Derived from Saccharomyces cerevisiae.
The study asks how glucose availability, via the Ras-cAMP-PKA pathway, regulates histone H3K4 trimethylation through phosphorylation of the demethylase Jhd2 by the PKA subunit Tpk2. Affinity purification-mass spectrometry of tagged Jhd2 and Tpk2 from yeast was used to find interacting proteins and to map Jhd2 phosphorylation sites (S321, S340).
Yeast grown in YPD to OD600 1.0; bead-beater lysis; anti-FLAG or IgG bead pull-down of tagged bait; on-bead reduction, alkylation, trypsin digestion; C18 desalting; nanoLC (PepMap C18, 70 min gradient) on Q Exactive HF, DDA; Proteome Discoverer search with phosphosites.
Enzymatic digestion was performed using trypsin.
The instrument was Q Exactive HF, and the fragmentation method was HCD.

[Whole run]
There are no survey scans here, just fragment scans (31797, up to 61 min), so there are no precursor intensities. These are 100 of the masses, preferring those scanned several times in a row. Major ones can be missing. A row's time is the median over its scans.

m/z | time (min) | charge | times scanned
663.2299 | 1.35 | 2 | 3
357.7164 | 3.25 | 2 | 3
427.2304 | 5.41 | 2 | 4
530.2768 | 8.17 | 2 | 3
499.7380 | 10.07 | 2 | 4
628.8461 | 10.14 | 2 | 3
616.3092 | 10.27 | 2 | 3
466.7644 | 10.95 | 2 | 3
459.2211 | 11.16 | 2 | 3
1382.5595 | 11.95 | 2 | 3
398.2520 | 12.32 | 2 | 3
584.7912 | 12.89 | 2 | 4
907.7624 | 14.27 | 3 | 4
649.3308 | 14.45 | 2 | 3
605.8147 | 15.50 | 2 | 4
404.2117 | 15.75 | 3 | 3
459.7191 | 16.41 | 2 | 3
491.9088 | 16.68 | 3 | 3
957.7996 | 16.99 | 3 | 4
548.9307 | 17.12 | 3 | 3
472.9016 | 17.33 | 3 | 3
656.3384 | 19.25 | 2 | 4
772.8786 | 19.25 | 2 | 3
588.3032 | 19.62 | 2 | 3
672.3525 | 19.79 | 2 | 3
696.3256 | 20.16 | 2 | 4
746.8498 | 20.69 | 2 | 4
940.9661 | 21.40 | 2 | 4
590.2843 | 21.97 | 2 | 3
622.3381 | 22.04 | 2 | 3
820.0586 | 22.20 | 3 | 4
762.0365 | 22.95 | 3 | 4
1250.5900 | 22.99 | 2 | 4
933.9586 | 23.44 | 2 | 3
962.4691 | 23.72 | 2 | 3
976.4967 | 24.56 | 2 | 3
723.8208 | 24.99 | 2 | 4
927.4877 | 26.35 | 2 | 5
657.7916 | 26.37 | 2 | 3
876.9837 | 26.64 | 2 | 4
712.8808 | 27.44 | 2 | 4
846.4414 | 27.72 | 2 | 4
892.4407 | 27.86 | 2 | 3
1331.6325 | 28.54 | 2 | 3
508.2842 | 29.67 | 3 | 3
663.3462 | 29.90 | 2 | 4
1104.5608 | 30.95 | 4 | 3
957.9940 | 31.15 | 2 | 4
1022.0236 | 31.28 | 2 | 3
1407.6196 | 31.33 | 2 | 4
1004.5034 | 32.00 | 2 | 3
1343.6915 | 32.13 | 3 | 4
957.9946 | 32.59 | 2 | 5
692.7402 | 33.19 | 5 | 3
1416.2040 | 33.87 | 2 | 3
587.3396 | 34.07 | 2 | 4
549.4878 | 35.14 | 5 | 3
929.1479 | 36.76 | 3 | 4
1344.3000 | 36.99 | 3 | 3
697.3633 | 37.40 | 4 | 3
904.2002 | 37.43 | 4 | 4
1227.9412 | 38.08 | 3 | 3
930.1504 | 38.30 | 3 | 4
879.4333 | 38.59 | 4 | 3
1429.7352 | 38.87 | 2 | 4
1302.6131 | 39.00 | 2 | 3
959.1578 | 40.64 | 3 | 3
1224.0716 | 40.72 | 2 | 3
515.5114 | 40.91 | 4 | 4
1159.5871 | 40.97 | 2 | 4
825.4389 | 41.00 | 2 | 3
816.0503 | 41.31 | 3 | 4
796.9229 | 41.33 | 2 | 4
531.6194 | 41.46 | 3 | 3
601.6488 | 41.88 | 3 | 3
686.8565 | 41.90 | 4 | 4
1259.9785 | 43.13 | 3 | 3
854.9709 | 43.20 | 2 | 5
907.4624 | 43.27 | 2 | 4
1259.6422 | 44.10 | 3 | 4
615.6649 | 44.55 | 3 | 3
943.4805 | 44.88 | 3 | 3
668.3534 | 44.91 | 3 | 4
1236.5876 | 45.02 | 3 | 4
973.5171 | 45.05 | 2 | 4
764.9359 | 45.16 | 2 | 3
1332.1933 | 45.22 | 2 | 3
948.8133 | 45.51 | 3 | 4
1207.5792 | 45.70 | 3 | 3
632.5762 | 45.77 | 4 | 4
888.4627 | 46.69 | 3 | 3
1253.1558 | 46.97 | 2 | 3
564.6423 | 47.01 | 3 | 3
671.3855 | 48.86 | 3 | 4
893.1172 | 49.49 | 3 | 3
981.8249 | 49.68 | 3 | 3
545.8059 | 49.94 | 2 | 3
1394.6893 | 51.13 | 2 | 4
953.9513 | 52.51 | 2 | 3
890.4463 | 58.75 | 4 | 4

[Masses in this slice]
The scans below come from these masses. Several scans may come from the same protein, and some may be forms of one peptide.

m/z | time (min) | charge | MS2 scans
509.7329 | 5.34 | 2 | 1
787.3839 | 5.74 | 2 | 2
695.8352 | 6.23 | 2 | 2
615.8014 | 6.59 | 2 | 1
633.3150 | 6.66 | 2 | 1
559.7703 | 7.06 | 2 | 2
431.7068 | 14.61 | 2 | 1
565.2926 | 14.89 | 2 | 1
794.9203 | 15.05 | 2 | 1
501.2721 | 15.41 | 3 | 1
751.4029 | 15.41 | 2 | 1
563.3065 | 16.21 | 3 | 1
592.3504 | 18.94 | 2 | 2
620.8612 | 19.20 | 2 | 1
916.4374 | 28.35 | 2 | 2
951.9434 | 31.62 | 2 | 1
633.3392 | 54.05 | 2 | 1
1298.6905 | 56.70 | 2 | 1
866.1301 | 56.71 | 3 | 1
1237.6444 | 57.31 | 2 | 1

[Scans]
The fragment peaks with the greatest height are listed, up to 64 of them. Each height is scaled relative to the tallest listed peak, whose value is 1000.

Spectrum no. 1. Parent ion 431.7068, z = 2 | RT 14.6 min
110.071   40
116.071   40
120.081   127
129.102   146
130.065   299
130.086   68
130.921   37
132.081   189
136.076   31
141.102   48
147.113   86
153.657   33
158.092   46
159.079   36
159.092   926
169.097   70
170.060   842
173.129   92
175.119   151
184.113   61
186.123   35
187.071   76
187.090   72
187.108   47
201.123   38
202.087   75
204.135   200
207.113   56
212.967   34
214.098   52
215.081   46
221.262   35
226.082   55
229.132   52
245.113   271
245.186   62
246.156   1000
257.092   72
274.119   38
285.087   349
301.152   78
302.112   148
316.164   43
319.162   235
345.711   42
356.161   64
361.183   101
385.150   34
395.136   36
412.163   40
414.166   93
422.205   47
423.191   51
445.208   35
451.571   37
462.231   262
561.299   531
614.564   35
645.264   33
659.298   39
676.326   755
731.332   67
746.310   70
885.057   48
Suggested sequence: WDVTDAR
Conf.: very high
Peak annotations:
175.119,y1
246.156,y2
361.183,y3
462.231,y4
561.299,y5
676.326,y6
302.112,b2
158.092,y1-NH3
229.132,y2-NH3
445.208,y4-NH3
659.298,y6-NH3
274.119,a2
423.191,p-NH3++
173.129,int. VT-CO
187.071,int. DA
201.123,int. VT
159.092,W immonium

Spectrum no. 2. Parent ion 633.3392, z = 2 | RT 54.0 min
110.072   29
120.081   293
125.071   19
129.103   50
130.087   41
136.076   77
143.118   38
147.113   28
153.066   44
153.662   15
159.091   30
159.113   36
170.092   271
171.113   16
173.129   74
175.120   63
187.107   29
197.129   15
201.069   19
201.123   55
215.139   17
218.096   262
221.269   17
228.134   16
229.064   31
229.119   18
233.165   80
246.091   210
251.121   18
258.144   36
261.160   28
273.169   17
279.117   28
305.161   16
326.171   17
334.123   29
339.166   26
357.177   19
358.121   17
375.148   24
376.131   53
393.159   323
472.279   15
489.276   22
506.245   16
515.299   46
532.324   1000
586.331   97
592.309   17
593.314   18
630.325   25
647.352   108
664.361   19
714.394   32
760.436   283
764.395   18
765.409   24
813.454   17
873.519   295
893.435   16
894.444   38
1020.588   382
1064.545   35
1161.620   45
Suggested sequence: NMFILDPIFR
Conf.: very high
Peak annotations:
175.120,y1
532.324,y4
647.352,y5
760.436,y6
873.519,y7
1020.588,y8
246.091,b2
393.159,b3
506.245,b4
305.161,y2-NH3
515.299,y4-NH3
630.325,y5-NH3
229.064,b2-NH3
375.148,b3-H2O
376.131,b3-NH3
218.096,a2
201.123,int. LD-CO
229.119,int. LD
233.165,int. FI-CO
251.121,int. MF-CO
261.160,int. FI
279.117,int. MF
326.171,int. LDP
120.081,F immonium

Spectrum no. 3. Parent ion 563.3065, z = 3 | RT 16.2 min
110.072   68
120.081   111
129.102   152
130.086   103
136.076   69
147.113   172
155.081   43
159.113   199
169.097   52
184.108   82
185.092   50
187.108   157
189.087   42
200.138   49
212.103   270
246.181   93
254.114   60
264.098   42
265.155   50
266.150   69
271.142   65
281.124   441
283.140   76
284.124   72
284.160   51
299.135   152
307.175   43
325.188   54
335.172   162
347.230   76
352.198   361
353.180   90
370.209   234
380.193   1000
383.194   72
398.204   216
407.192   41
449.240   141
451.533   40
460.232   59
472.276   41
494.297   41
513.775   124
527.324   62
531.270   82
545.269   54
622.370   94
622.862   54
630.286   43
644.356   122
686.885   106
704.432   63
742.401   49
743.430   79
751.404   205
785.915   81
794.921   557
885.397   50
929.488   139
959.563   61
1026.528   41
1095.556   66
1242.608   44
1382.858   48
Suggested sequence: VSEEQRPGTPLFTVK
Conf.: very high
Peak annotations:
147.113,y1
246.181,y2
347.230,y3
494.297,y4
704.432,y6
959.563,y9
686.885,y12++
751.404,y13++
794.921,y14++
187.108,b2
129.102,y1-H2O
130.086,y1-NH3
742.401,y13-H2O++
785.915,y14-H2O++
169.097,b2-H2O
159.113,a2
353.180,int. PGTP
120.081,F immonium

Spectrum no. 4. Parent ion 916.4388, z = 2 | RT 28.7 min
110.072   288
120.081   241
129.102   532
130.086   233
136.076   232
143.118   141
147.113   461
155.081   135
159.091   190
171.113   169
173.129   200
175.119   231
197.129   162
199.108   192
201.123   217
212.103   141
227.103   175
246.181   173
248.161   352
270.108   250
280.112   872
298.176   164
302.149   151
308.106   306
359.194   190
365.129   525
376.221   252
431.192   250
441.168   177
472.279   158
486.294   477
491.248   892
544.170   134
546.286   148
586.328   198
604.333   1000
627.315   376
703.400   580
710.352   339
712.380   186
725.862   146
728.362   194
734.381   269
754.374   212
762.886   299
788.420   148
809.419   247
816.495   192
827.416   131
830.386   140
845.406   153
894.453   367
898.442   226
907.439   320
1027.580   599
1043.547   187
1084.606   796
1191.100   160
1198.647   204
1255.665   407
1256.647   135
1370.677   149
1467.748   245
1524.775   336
Suggested sequence: C[Carbamidomethyl]FGPDGNGPNLVIDQTK
Conf.: very high
Peak annotations:
147.113,y1
248.161,y2
376.221,y3
491.248,y4
604.333,y5
703.400,y6
1027.580,y9
1084.606,y10
1198.647,y11
1255.665,y12
1467.748,y14
734.381,y14++
1524.775,y15
762.886,y15++
308.106,b2
365.129,b3
129.102,y1-H2O
130.086,y1-NH3
359.194,y3-NH3
725.862,y14-NH3++
754.374,y15-NH3++
827.416,y16-H2O++
280.112,a2
907.439,p-H2O++
155.081,int. GP
212.103,int. PN
270.108,int. GPD
302.149,int. FGP
120.081,F immonium

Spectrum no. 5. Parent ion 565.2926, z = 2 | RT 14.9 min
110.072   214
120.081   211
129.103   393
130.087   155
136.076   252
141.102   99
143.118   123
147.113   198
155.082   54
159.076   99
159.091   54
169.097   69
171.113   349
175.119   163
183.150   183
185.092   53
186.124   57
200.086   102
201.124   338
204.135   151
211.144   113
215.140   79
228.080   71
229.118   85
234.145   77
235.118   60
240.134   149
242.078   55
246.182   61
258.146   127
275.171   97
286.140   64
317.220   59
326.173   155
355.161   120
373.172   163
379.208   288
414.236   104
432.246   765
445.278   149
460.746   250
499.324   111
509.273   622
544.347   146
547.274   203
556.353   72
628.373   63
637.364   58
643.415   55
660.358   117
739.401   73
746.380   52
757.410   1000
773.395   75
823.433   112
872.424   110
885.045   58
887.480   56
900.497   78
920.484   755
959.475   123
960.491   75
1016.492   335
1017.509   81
Suggested sequence: LGSDPLDPTSK
Conf.: very high
Peak annotations:
147.113,y1
234.145,y2
432.246,y4
547.274,y5
660.358,y6
757.410,y7
379.208,y7++
959.475,y9
1016.492,y10
171.113,b2
258.146,b3
373.172,b4
129.103,y1-H2O
130.087,y1-NH3
414.236,y4-H2O
739.401,y7-H2O
240.134,b3-H2O
355.161,b4-H2O
143.118,a2
183.150,int. PL-CO
201.124,int. LD-CO
211.144,int. PL
229.118,int. LD
286.140,int. PTS
326.173,int. DPL

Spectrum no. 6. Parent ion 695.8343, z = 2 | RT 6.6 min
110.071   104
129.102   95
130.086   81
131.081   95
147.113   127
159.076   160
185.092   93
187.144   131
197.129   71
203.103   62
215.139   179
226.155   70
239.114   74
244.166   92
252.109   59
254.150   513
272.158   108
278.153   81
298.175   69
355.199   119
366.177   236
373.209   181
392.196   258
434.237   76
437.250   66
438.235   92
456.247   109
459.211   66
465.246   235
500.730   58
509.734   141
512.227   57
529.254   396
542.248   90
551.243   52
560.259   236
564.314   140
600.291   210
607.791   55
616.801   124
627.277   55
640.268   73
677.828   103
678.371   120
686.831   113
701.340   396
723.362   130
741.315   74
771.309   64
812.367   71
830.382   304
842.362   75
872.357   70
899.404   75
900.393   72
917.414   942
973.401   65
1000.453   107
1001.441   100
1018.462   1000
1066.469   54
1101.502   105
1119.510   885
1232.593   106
Suggested sequence: GTLTTSETAHNMK
Conf.: very high
Peak annotations:
147.113,y1
278.153,y2
392.196,y3
529.254,y4
600.291,y5
701.340,y6
830.382,y7
917.414,y8
459.211,y8++
1018.462,y9
509.734,y9++
1119.510,y10
560.259,y10++
1232.593,y11
616.801,y11++
159.076,b2
272.158,b3
373.209,b4
129.102,y1-H2O
130.086,y1-NH3
512.227,y4-NH3
812.367,y7-H2O
899.404,y8-H2O
900.393,y8-NH3
1000.453,y9-H2O
1001.441,y9-NH3
500.730,y9-H2O++
1101.502,y10-H2O
607.791,y11-H2O++
254.150,b3-H2O
355.199,b4-H2O
456.247,b5-H2O
131.081,a2
244.166,a3
686.831,p-H2O++
185.092,int. TT-H2O
187.144,int. TL-CO
197.129,int. TL-H2O
203.103,int. TT
215.139,int. TL
252.109,int. HN
110.071,H immonium

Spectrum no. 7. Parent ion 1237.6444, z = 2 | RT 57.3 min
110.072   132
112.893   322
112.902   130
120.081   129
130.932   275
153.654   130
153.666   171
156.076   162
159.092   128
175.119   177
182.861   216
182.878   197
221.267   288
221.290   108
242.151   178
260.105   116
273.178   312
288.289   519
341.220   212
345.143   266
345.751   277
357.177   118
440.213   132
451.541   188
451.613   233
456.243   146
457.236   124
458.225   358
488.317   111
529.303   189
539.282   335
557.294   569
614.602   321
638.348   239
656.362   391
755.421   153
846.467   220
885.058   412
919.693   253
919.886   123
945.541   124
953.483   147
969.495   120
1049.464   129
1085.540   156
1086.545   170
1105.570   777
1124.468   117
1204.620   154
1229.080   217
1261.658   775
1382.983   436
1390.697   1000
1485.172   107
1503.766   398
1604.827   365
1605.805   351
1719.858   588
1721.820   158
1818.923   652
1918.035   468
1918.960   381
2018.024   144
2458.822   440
Suggested sequence: TDGALVVVDTIEGVC[Carbamidomethyl]VQTETVLR
Conf.: very high
Peak annotations:
175.119,y1
488.317,y4
846.467,y7
945.541,y8
1105.570,y9
1204.620,y10
1261.658,y11
1390.697,y12
1503.766,y13
1604.827,y14
1719.858,y15
1818.923,y16
345.143,b4
458.225,b5
557.294,b6
656.362,b7
755.421,b8
440.213,b5-H2O
539.282,b6-H2O
638.348,b7-H2O
953.483,b10-H2O
242.151,int. GAL
260.105,int. VC[Carbamidomethyl]
341.220,int. GALV
357.177,int. DGAL

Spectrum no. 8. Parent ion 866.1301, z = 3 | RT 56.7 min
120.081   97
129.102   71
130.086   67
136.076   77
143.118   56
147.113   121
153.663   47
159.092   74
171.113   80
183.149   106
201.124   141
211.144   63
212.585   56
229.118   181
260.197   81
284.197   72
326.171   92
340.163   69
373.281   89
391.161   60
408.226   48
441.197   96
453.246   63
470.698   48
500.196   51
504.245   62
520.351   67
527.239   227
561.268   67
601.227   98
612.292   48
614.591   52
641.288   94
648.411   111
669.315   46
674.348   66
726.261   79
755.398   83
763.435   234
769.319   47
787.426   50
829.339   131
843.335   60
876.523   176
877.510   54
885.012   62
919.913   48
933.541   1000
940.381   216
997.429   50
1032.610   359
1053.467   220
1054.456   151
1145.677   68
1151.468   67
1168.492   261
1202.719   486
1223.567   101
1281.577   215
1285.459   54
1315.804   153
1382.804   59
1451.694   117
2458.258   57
Suggested sequence: VEPIDDC[Carbamidomethyl]PAGNIIGLVGIDQFLLK
Conf.: very high
Peak annotations:
147.113,y1
260.197,y2
373.281,y3
520.351,y4
648.411,y5
763.435,y6
876.523,y7
933.541,y8
1032.610,y9
1202.719,y11
1315.804,y12
229.118,b2
326.171,b3
669.315,b6
829.339,b7
997.429,b9
1054.456,b10
1168.492,b11
1281.577,b12
1451.694,b14
129.102,y1-H2O
130.086,y1-NH3
1151.468,b11-NH3
201.124,a2
143.118,int. IG-CO
171.113,int. IG
183.149,int. PI-CO
211.144,int. PI
284.197,int. IIG
340.163,int. PAGN
391.161,int. DQF
441.197,int. PIDD
453.246,int. PAGNI
504.245,int. IDQF
601.227,int. PIDDC[Carbamidomethyl]
120.081,F immonium

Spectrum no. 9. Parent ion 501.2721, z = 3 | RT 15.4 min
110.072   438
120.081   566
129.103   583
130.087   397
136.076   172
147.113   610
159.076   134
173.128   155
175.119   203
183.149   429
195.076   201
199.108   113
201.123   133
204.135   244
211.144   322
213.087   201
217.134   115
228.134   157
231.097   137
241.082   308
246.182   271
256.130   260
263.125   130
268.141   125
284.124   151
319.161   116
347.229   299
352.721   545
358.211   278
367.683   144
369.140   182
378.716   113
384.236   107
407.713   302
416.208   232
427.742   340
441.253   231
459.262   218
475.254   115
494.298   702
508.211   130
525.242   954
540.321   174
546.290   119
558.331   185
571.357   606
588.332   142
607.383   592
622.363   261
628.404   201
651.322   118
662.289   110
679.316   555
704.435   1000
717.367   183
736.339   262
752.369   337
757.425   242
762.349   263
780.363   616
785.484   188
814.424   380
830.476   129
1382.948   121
Against scan 3, the neutral mass is about 186.10 Da lighter. The peaks in common include that scan's y1, y2, y3, y4 and y6.
Suggested sequence: EEQRPGTPLFTVK
Conf.: very high
Peak annotations:
147.113,y1
246.182,y2
347.229,y3
494.298,y4
607.383,y5
704.435,y6
352.721,y6++
558.331,y10++
622.363,y11++
129.103,y1-H2O
130.087,y1-NH3
241.082,b2-H2O
369.140,b3-H2O
525.242,b4-H2O
263.125,b4-H2O++
679.316,b6-H2O
780.363,b7-H2O
231.097,a2
159.076,int. GT
173.128,int. TV-CO
183.149,int. PL-CO
199.108,int. TP
201.123,int. TV
211.144,int. PL
256.130,int. PGT
358.211,int. PLF
459.262,int. TPLF
120.081,F immonium

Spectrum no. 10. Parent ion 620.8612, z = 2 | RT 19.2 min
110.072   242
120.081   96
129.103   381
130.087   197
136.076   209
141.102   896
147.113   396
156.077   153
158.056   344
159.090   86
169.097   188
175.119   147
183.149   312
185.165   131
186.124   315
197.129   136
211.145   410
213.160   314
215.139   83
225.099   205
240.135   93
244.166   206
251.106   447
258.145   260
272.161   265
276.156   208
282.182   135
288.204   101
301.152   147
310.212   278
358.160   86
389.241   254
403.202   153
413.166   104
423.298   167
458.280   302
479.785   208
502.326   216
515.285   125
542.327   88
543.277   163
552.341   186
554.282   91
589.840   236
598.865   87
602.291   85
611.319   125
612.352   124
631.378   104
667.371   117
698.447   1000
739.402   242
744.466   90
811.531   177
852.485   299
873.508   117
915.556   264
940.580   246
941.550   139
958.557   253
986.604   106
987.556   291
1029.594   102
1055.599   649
Suggested sequence: [Carbamidomethyl]-KDEIPVLLEK
Conf.: moderate
Could also be: K[Carbamidomethyl]DEIPVLLEK (very low)
Localization is not certain.
Peak annotations for the leading candidate:
147.113,y1
276.156,y2
389.241,y3
502.326,y4
698.447,y6
811.531,y7
940.580,y8
1055.599,y9
186.124,b1
301.152,b2
543.277,b4
739.402,b6
852.485,b7
129.103,y1-H2O
130.087,y1-NH3
258.145,y2-H2O
413.166,b3-NH3
515.285,a4
612.352,p-NH3++
310.212,int. IPV
358.160,int. DEI
423.298,int. IPVL
552.341,int. PVLLE

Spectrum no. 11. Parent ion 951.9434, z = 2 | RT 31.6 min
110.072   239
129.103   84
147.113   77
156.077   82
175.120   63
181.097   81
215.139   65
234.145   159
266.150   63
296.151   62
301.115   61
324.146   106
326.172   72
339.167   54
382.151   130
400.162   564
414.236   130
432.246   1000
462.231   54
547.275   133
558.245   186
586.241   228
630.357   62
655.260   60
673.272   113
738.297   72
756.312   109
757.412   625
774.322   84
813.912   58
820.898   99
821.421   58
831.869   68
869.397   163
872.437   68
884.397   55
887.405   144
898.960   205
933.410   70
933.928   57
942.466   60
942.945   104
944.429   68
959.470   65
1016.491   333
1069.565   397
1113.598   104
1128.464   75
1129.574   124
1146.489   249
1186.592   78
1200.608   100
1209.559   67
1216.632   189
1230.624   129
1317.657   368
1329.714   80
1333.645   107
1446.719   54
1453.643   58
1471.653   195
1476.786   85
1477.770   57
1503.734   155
Compared with scan 5, this peptide measures about 773.30 Da heavier. The peaks in common include scan 5's y1, y2, y4, y5, y7, y9 and y10. Moved by the same mass: that scan's b2 to 944.429 (b8 here), b4 to 1146.489 (b10 here).
Suggested sequence: FDHWSTLGSDPLDPTSK
Conf.: very high
Peak annotations:
147.113,y1
234.145,y2
432.246,y4
547.275,y5
757.412,y7
872.437,y8
959.470,y9
1016.491,y10
1129.574,y11
1230.624,y12
1317.657,y13
1503.734,y14
820.898,y15++
400.162,b3
586.241,b4
673.272,b5
774.322,b6
887.405,b7
944.429,b8
1146.489,b10
1471.653,b13
129.103,y1-H2O
414.236,y4-H2O
382.151,b3-H2O
655.260,b5-H2O
756.312,b6-H2O
869.397,b7-H2O
1453.643,b13-H2O
558.245,a4
942.945,p-H2O++
215.139,int. TL
296.151,int. HW-CO
324.146,int. HW
326.172,int. DPL
110.072,H immonium

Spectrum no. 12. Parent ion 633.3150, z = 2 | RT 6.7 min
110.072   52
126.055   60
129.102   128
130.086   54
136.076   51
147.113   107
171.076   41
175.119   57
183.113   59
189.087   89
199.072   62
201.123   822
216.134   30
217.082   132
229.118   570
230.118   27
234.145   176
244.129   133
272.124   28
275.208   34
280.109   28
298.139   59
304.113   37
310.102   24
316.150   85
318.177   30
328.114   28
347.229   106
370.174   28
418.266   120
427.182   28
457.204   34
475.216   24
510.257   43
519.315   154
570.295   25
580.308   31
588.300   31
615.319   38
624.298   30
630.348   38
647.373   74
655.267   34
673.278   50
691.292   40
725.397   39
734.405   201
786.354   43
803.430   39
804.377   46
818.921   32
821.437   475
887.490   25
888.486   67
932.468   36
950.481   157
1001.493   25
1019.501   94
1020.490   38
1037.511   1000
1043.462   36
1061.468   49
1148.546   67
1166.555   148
Suggested sequence: VESESSQTALSK
Conf.: very high
Peak annotations:
147.113,y1
234.145,y2
347.229,y3
418.266,y4
519.315,y5
647.373,y6
734.405,y7
821.437,y8
950.481,y9
1037.511,y10
1166.555,y11
229.118,b2
316.150,b3
129.102,y1-H2O
130.086,y1-NH3
216.134,y2-H2O
630.348,y6-NH3
803.430,y8-H2O
932.468,y9-H2O
1019.501,y10-H2O
1020.490,y10-NH3
510.257,y10-H2O++
1148.546,y11-H2O
298.139,b3-H2O
427.182,b4-H2O
201.123,a2
189.087,int. ES-CO
199.072,int. ES-H2O
217.082,int. ES
304.113,int. SES

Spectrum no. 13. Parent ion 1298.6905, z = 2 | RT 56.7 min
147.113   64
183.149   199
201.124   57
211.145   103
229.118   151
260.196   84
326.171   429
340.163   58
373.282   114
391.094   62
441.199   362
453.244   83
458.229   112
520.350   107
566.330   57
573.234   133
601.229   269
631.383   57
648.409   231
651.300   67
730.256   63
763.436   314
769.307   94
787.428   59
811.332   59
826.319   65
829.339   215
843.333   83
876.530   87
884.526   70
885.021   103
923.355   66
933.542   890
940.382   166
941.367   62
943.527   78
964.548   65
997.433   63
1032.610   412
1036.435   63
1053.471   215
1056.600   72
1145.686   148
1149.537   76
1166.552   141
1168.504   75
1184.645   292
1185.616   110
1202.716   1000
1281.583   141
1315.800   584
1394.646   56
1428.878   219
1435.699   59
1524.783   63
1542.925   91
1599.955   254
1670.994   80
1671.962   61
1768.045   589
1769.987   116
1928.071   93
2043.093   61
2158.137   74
The same neutral mass as scan 8, in a different charge state and at about the same time. Recurring here: scan 8's y4, y5, y6, y7, y8, y9, y11 and y12.
Suggested sequence: VEPIDDC[Carbamidomethyl]PAGNIIGLVGIDQFLLK
Conf.: very high
Peak annotations:
147.113,y1
260.196,y2
373.282,y3
520.350,y4
648.409,y5
763.436,y6
876.530,y7
933.542,y8
1032.610,y9
1145.686,y10
1202.716,y11
1315.800,y12
1428.878,y13
1542.925,y14
1599.955,y15
1670.994,y16
1768.045,y17
884.526,y17++
1928.071,y18
964.548,y18++
2043.093,y19
2158.137,y20
1184.645,y22++
229.118,b2
326.171,b3
829.339,b7
997.433,b9
1168.504,b11
1281.583,b12
1394.646,b13
631.383,y5-NH3
651.300,b6-H2O
811.332,b7-H2O
1036.435,b10-H2O
201.124,a2
183.149,int. PI-CO
211.145,int. PI
340.163,int. PAGN
391.094,int. DDC[Carbamidomethyl]
441.199,int. PIDD
453.244,int. PAGNI
566.330,int. PAGNII
601.229,int. PIDDC[Carbamidomethyl]
885.021,y17++ iso1

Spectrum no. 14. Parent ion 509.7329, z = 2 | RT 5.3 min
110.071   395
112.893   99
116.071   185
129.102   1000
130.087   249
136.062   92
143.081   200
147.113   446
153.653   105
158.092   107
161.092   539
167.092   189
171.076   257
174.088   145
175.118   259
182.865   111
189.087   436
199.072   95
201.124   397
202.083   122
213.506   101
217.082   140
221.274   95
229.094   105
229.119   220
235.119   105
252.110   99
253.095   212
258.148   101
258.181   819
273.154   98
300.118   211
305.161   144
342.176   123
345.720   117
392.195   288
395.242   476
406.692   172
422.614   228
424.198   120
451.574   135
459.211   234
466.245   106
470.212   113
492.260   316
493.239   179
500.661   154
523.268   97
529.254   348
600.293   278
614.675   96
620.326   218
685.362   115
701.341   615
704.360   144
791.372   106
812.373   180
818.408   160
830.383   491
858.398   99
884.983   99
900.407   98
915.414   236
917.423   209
Against scan 6, this peptide measures about 372.20 Da lighter. Shared peaks include scan 6's y1, y3, y4, y5, y6, y7, y8 and y8++.
Suggested sequence: TSETAHNMK
Conf.: very high
Peak annotations:
147.113,y1
392.195,y3
529.254,y4
600.293,y5
701.341,y6
830.383,y7
917.423,y8
459.211,y8++
189.087,b2
129.102,y1-H2O
130.087,y1-NH3
812.373,y7-H2O
406.692,y7-H2O++
171.076,b2-H2O
300.118,b3-H2O
161.092,a2
110.071,H immonium

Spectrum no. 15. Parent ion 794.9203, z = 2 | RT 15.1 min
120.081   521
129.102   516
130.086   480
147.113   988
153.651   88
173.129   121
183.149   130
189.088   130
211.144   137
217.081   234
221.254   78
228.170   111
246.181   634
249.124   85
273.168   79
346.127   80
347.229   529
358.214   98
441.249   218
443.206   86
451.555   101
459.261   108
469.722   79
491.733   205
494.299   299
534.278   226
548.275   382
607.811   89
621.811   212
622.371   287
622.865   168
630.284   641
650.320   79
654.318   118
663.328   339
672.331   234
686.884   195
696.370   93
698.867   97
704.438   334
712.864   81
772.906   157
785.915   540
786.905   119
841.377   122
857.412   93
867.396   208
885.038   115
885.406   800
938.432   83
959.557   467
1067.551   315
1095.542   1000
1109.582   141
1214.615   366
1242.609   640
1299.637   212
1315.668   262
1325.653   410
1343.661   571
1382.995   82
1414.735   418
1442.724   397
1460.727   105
Relative to scan 9, the neutral mass is about 87.03 Da heavier. Shared peaks include that scan's y1, y2, y3, y4 and y6.
Suggested sequence: SEEQRPGTPLFTVK
Conf.: very high
Peak annotations:
147.113,y1
246.181,y2
347.229,y3
494.299,y4
704.438,y6
959.557,y9
686.884,y12++
217.081,b2
346.127,b3
630.284,b5
885.406,b8
443.206,b8++
491.733,b9++
1095.542,b10
548.275,b10++
1242.609,b11
621.811,b11++
1343.661,b12
672.331,b12++
1442.724,b13
129.102,y1-H2O
130.086,y1-NH3
228.170,y2-H2O
867.396,b8-H2O
1325.653,b12-H2O
663.328,b12-H2O++
712.864,b13-H2O++
189.088,a2
857.412,a8
1067.551,a10
1214.615,a11
1315.668,a12
1414.735,a13
785.915,p-H2O++
183.149,int. PL-CO
211.144,int. PL
249.124,int. FT
358.214,int. PLF
459.261,int. TPLF
120.081,F immonium

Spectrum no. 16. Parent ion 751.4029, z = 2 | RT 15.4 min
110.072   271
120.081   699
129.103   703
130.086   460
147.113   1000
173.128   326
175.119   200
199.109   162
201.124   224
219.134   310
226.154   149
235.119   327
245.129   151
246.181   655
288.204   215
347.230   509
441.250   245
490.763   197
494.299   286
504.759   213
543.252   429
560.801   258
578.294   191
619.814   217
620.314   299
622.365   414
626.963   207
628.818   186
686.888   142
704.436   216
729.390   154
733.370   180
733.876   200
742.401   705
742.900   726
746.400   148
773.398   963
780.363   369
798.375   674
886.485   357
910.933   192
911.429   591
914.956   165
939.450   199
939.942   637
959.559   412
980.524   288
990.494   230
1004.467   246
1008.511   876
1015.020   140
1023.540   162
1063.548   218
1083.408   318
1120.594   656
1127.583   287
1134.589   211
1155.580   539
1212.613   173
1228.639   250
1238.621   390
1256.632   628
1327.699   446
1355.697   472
Same neutral mass as scan 9, at another charge and at about the same time. Shared peaks include scan 9's y1, y2, y3, y4, y6 and y11++.
Suggested sequence: EEQRPGTPLFTVK
Conf.: very high
Peak annotations:
147.113,y1
246.181,y2
347.230,y3
494.299,y4
704.436,y6
959.559,y9
622.365,y11++
686.888,y12++
543.252,b4
798.375,b7
1008.511,b9
504.759,b9++
1155.580,b10
578.294,b10++
1256.632,b11
628.818,b11++
1355.697,b12
129.103,y1-H2O
130.086,y1-NH3
780.363,b7-H2O
990.494,b9-H2O
1238.621,b11-H2O
619.814,b11-H2O++
980.524,a9
1127.583,a10
1228.639,a11
1327.699,a12
742.401,p-H2O++
742.900,p-NH3++
173.128,int. TV-CO
199.109,int. TP
201.124,int. TV
120.081,F immonium
620.314,b11-H2O++ iso1

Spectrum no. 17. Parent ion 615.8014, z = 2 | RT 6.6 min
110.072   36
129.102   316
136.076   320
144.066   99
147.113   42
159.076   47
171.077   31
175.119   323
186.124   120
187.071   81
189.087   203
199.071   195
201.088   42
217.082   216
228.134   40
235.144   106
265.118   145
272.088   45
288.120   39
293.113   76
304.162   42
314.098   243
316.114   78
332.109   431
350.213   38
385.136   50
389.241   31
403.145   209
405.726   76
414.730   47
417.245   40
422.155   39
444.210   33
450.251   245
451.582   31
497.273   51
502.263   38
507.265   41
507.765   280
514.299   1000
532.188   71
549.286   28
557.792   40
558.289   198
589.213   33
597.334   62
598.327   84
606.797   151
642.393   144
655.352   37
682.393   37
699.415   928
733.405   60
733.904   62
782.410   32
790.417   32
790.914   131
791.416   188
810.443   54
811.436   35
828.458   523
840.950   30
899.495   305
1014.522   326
Suggested sequence: DTDAEGKPLER
Conf.: very high
Peak annotations:
175.119,y1
304.162,y2
417.245,y3
514.299,y4
642.393,y5
699.415,y6
350.213,y6++
828.458,y7
414.730,y7++
899.495,y8
450.251,y8++
1014.522,y9
507.765,y9++
558.289,y10++
217.082,b2
332.109,b3
403.145,b4
532.188,b5
589.213,b6
497.273,y4-NH3
682.393,y6-NH3
810.443,y7-H2O
811.436,y7-NH3
405.726,y7-H2O++
549.286,y10-H2O++
199.071,b2-H2O
314.098,b3-H2O
385.136,b4-H2O
189.087,a2
606.797,p-H2O++
159.076,int. DA-CO
186.124,int. GK
187.071,int. DA
201.088,int. AE
288.120,int. TDA
316.114,int. DAE

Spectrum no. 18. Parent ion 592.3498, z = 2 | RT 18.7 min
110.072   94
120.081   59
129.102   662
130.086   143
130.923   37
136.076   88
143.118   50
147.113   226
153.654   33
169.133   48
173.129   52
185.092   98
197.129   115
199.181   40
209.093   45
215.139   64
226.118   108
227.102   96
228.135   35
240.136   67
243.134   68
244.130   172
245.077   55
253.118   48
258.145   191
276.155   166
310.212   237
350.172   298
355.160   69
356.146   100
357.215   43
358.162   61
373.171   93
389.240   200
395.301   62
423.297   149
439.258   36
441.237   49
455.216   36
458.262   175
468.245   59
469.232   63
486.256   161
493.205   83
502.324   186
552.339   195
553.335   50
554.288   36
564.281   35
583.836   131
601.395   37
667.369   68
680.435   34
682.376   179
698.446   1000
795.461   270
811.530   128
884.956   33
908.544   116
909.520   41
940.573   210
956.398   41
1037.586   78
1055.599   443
Suggested sequence: KDEIPVLLEK
Conf.: very high
Peak annotations:
147.113,y1
276.155,y2
389.240,y3
502.324,y4
601.395,y5
698.446,y6
811.530,y7
940.573,y8
1055.599,y9
244.130,b2
373.171,b3
486.256,b4
682.376,b6
795.461,b7
908.544,b8
1037.586,b9
129.102,y1-H2O
130.086,y1-NH3
258.145,y2-H2O
680.435,y6-H2O
226.118,b2-H2O
227.102,b2-NH3
355.160,b3-H2O
356.146,b3-NH3
468.245,b4-H2O
469.232,b4-NH3
458.262,a4
583.836,p-NH3++
169.133,int. PV-CO
197.129,int. PV
215.139,int. EI-CO
243.134,int. EI
245.077,int. DE
310.212,int. IPV
358.162,int. DEI
423.297,int. IPVL
439.258,int. EIPV
455.216,int. DEIP
552.339,int. PVLLE

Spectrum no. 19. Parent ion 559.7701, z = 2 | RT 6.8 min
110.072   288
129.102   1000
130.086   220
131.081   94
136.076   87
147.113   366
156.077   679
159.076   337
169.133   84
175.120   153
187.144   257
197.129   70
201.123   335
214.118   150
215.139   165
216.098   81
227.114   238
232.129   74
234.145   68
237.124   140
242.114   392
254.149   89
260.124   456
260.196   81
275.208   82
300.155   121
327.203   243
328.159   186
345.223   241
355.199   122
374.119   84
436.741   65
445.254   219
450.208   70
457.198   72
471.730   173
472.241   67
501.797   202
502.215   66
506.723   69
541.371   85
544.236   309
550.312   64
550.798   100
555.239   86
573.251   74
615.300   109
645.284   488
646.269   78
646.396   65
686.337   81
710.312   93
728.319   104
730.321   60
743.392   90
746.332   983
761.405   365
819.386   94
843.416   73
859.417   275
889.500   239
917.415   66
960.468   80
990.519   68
Suggested sequence: TGTLTTSETAH
Conf.: very high
Peak annotations:
156.077,y1
227.114,y2
328.159,y3
544.236,y5
645.284,y6
746.332,y7
859.417,y8
960.468,y9
159.076,b2
260.124,b3
728.319,y7-H2O
471.730,y9-H2O++
242.114,b3-H2O
355.199,b4-H2O
131.081,a2
232.129,a3
187.144,int. TL-CO
197.129,int. TL-H2O
215.139,int. TL
110.072,H immonium

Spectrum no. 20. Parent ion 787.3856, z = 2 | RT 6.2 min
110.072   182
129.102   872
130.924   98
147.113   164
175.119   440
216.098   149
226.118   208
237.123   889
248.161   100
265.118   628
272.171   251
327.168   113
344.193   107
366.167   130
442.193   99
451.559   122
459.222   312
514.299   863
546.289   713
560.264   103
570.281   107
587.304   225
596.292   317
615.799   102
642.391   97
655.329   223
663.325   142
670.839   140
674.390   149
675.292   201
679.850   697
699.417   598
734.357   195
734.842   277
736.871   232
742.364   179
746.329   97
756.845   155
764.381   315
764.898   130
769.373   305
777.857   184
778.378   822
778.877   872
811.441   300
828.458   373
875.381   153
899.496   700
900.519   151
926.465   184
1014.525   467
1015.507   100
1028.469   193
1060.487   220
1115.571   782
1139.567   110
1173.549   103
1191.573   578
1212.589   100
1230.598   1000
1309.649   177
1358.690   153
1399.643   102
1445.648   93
Against scan 17, this peptide measures about 343.17 Da heavier. Shared peaks include scan 17's y1, y4, y5, y6, y7, y8 and y9. Moved by the same mass: that scan's b2 to 560.264 (b5 here), b3 to 675.292 (b6 here), b4 to 746.329 (b7 here).
Suggested sequence: TNKDTDAEGKPLER
Conf.: high
Peak annotations:
175.119,y1
514.299,y4
642.391,y5
699.417,y6
828.458,y7
899.496,y8
1014.525,y9
1115.571,y10
1230.598,y11
615.799,y11++
1358.690,y12
679.850,y12++
736.871,y13++
216.098,b2
344.193,b3
459.222,b4
560.264,b5
675.292,b6
746.329,b7
875.381,b8
1060.487,b10
811.441,y7-NH3
1212.589,y11-H2O
670.839,y12-H2O++
327.168,b3-NH3
442.193,b4-NH3
778.877,p-NH3++

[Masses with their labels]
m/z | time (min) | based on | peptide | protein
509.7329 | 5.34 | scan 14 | TSETAHNMK | EFT1
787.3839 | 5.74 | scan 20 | TNKDTDAEGKPLER | EFT1
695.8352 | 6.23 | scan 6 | GTLTTSETAHNMK | EFT1
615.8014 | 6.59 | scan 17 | DTDAEGKPLER | EFT1
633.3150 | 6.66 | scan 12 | VESESSQTALSK | EFT1
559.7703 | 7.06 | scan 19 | TGTLTTSETAH | EFT1
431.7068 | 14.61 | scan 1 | WDVTDAR | EFT1
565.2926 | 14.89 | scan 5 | LGSDPLDPTSK | EFT1
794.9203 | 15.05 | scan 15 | SEEQRPGTPLFTVK | EFT1
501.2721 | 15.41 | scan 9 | EEQRPGTPLFTVK | EFT1
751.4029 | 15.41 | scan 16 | EEQRPGTPLFTVK | EFT1
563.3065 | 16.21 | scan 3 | VSEEQRPGTPLFTVK | EFT1
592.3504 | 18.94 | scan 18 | KDEIPVLLEK | EFT1
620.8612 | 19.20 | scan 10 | [Carbamidomethyl]-KDEIPVLLEK (site uncertain) | EFT1
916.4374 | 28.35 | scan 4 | C[Carbamidomethyl]FGPDGNGPNLVIDQTK | EFT1
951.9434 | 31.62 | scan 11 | FDHWSTLGSDPLDPTSK | EFT1
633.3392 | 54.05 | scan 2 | NMFILDPIFR | EFT1
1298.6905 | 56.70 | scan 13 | VEPIDDC[Carbamidomethyl]PAGNIIGLVGIDQFLLK | EFT1
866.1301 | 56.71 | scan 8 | VEPIDDC[Carbamidomethyl]PAGNIIGLVGIDQFLLK | EFT1
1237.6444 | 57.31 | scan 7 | TDGALVVVDTIEGVC[Carbamidomethyl]VQTETVLR | EFT1

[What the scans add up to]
- Scans 1, 2, 3, 4, 5, 6, 7, 8, 9, 10, 11, 12, 13, 14, 15, 16, 17, 18, 19 and 20: 17 peptides of Elongation factor 2 (EFT1, P32324). These scans cover residues 122-144, 258-271, 274-283, 293-302, 442-479, 567-578, 625-631, 635-651, 755-769 and 798-814 of its 842 residues.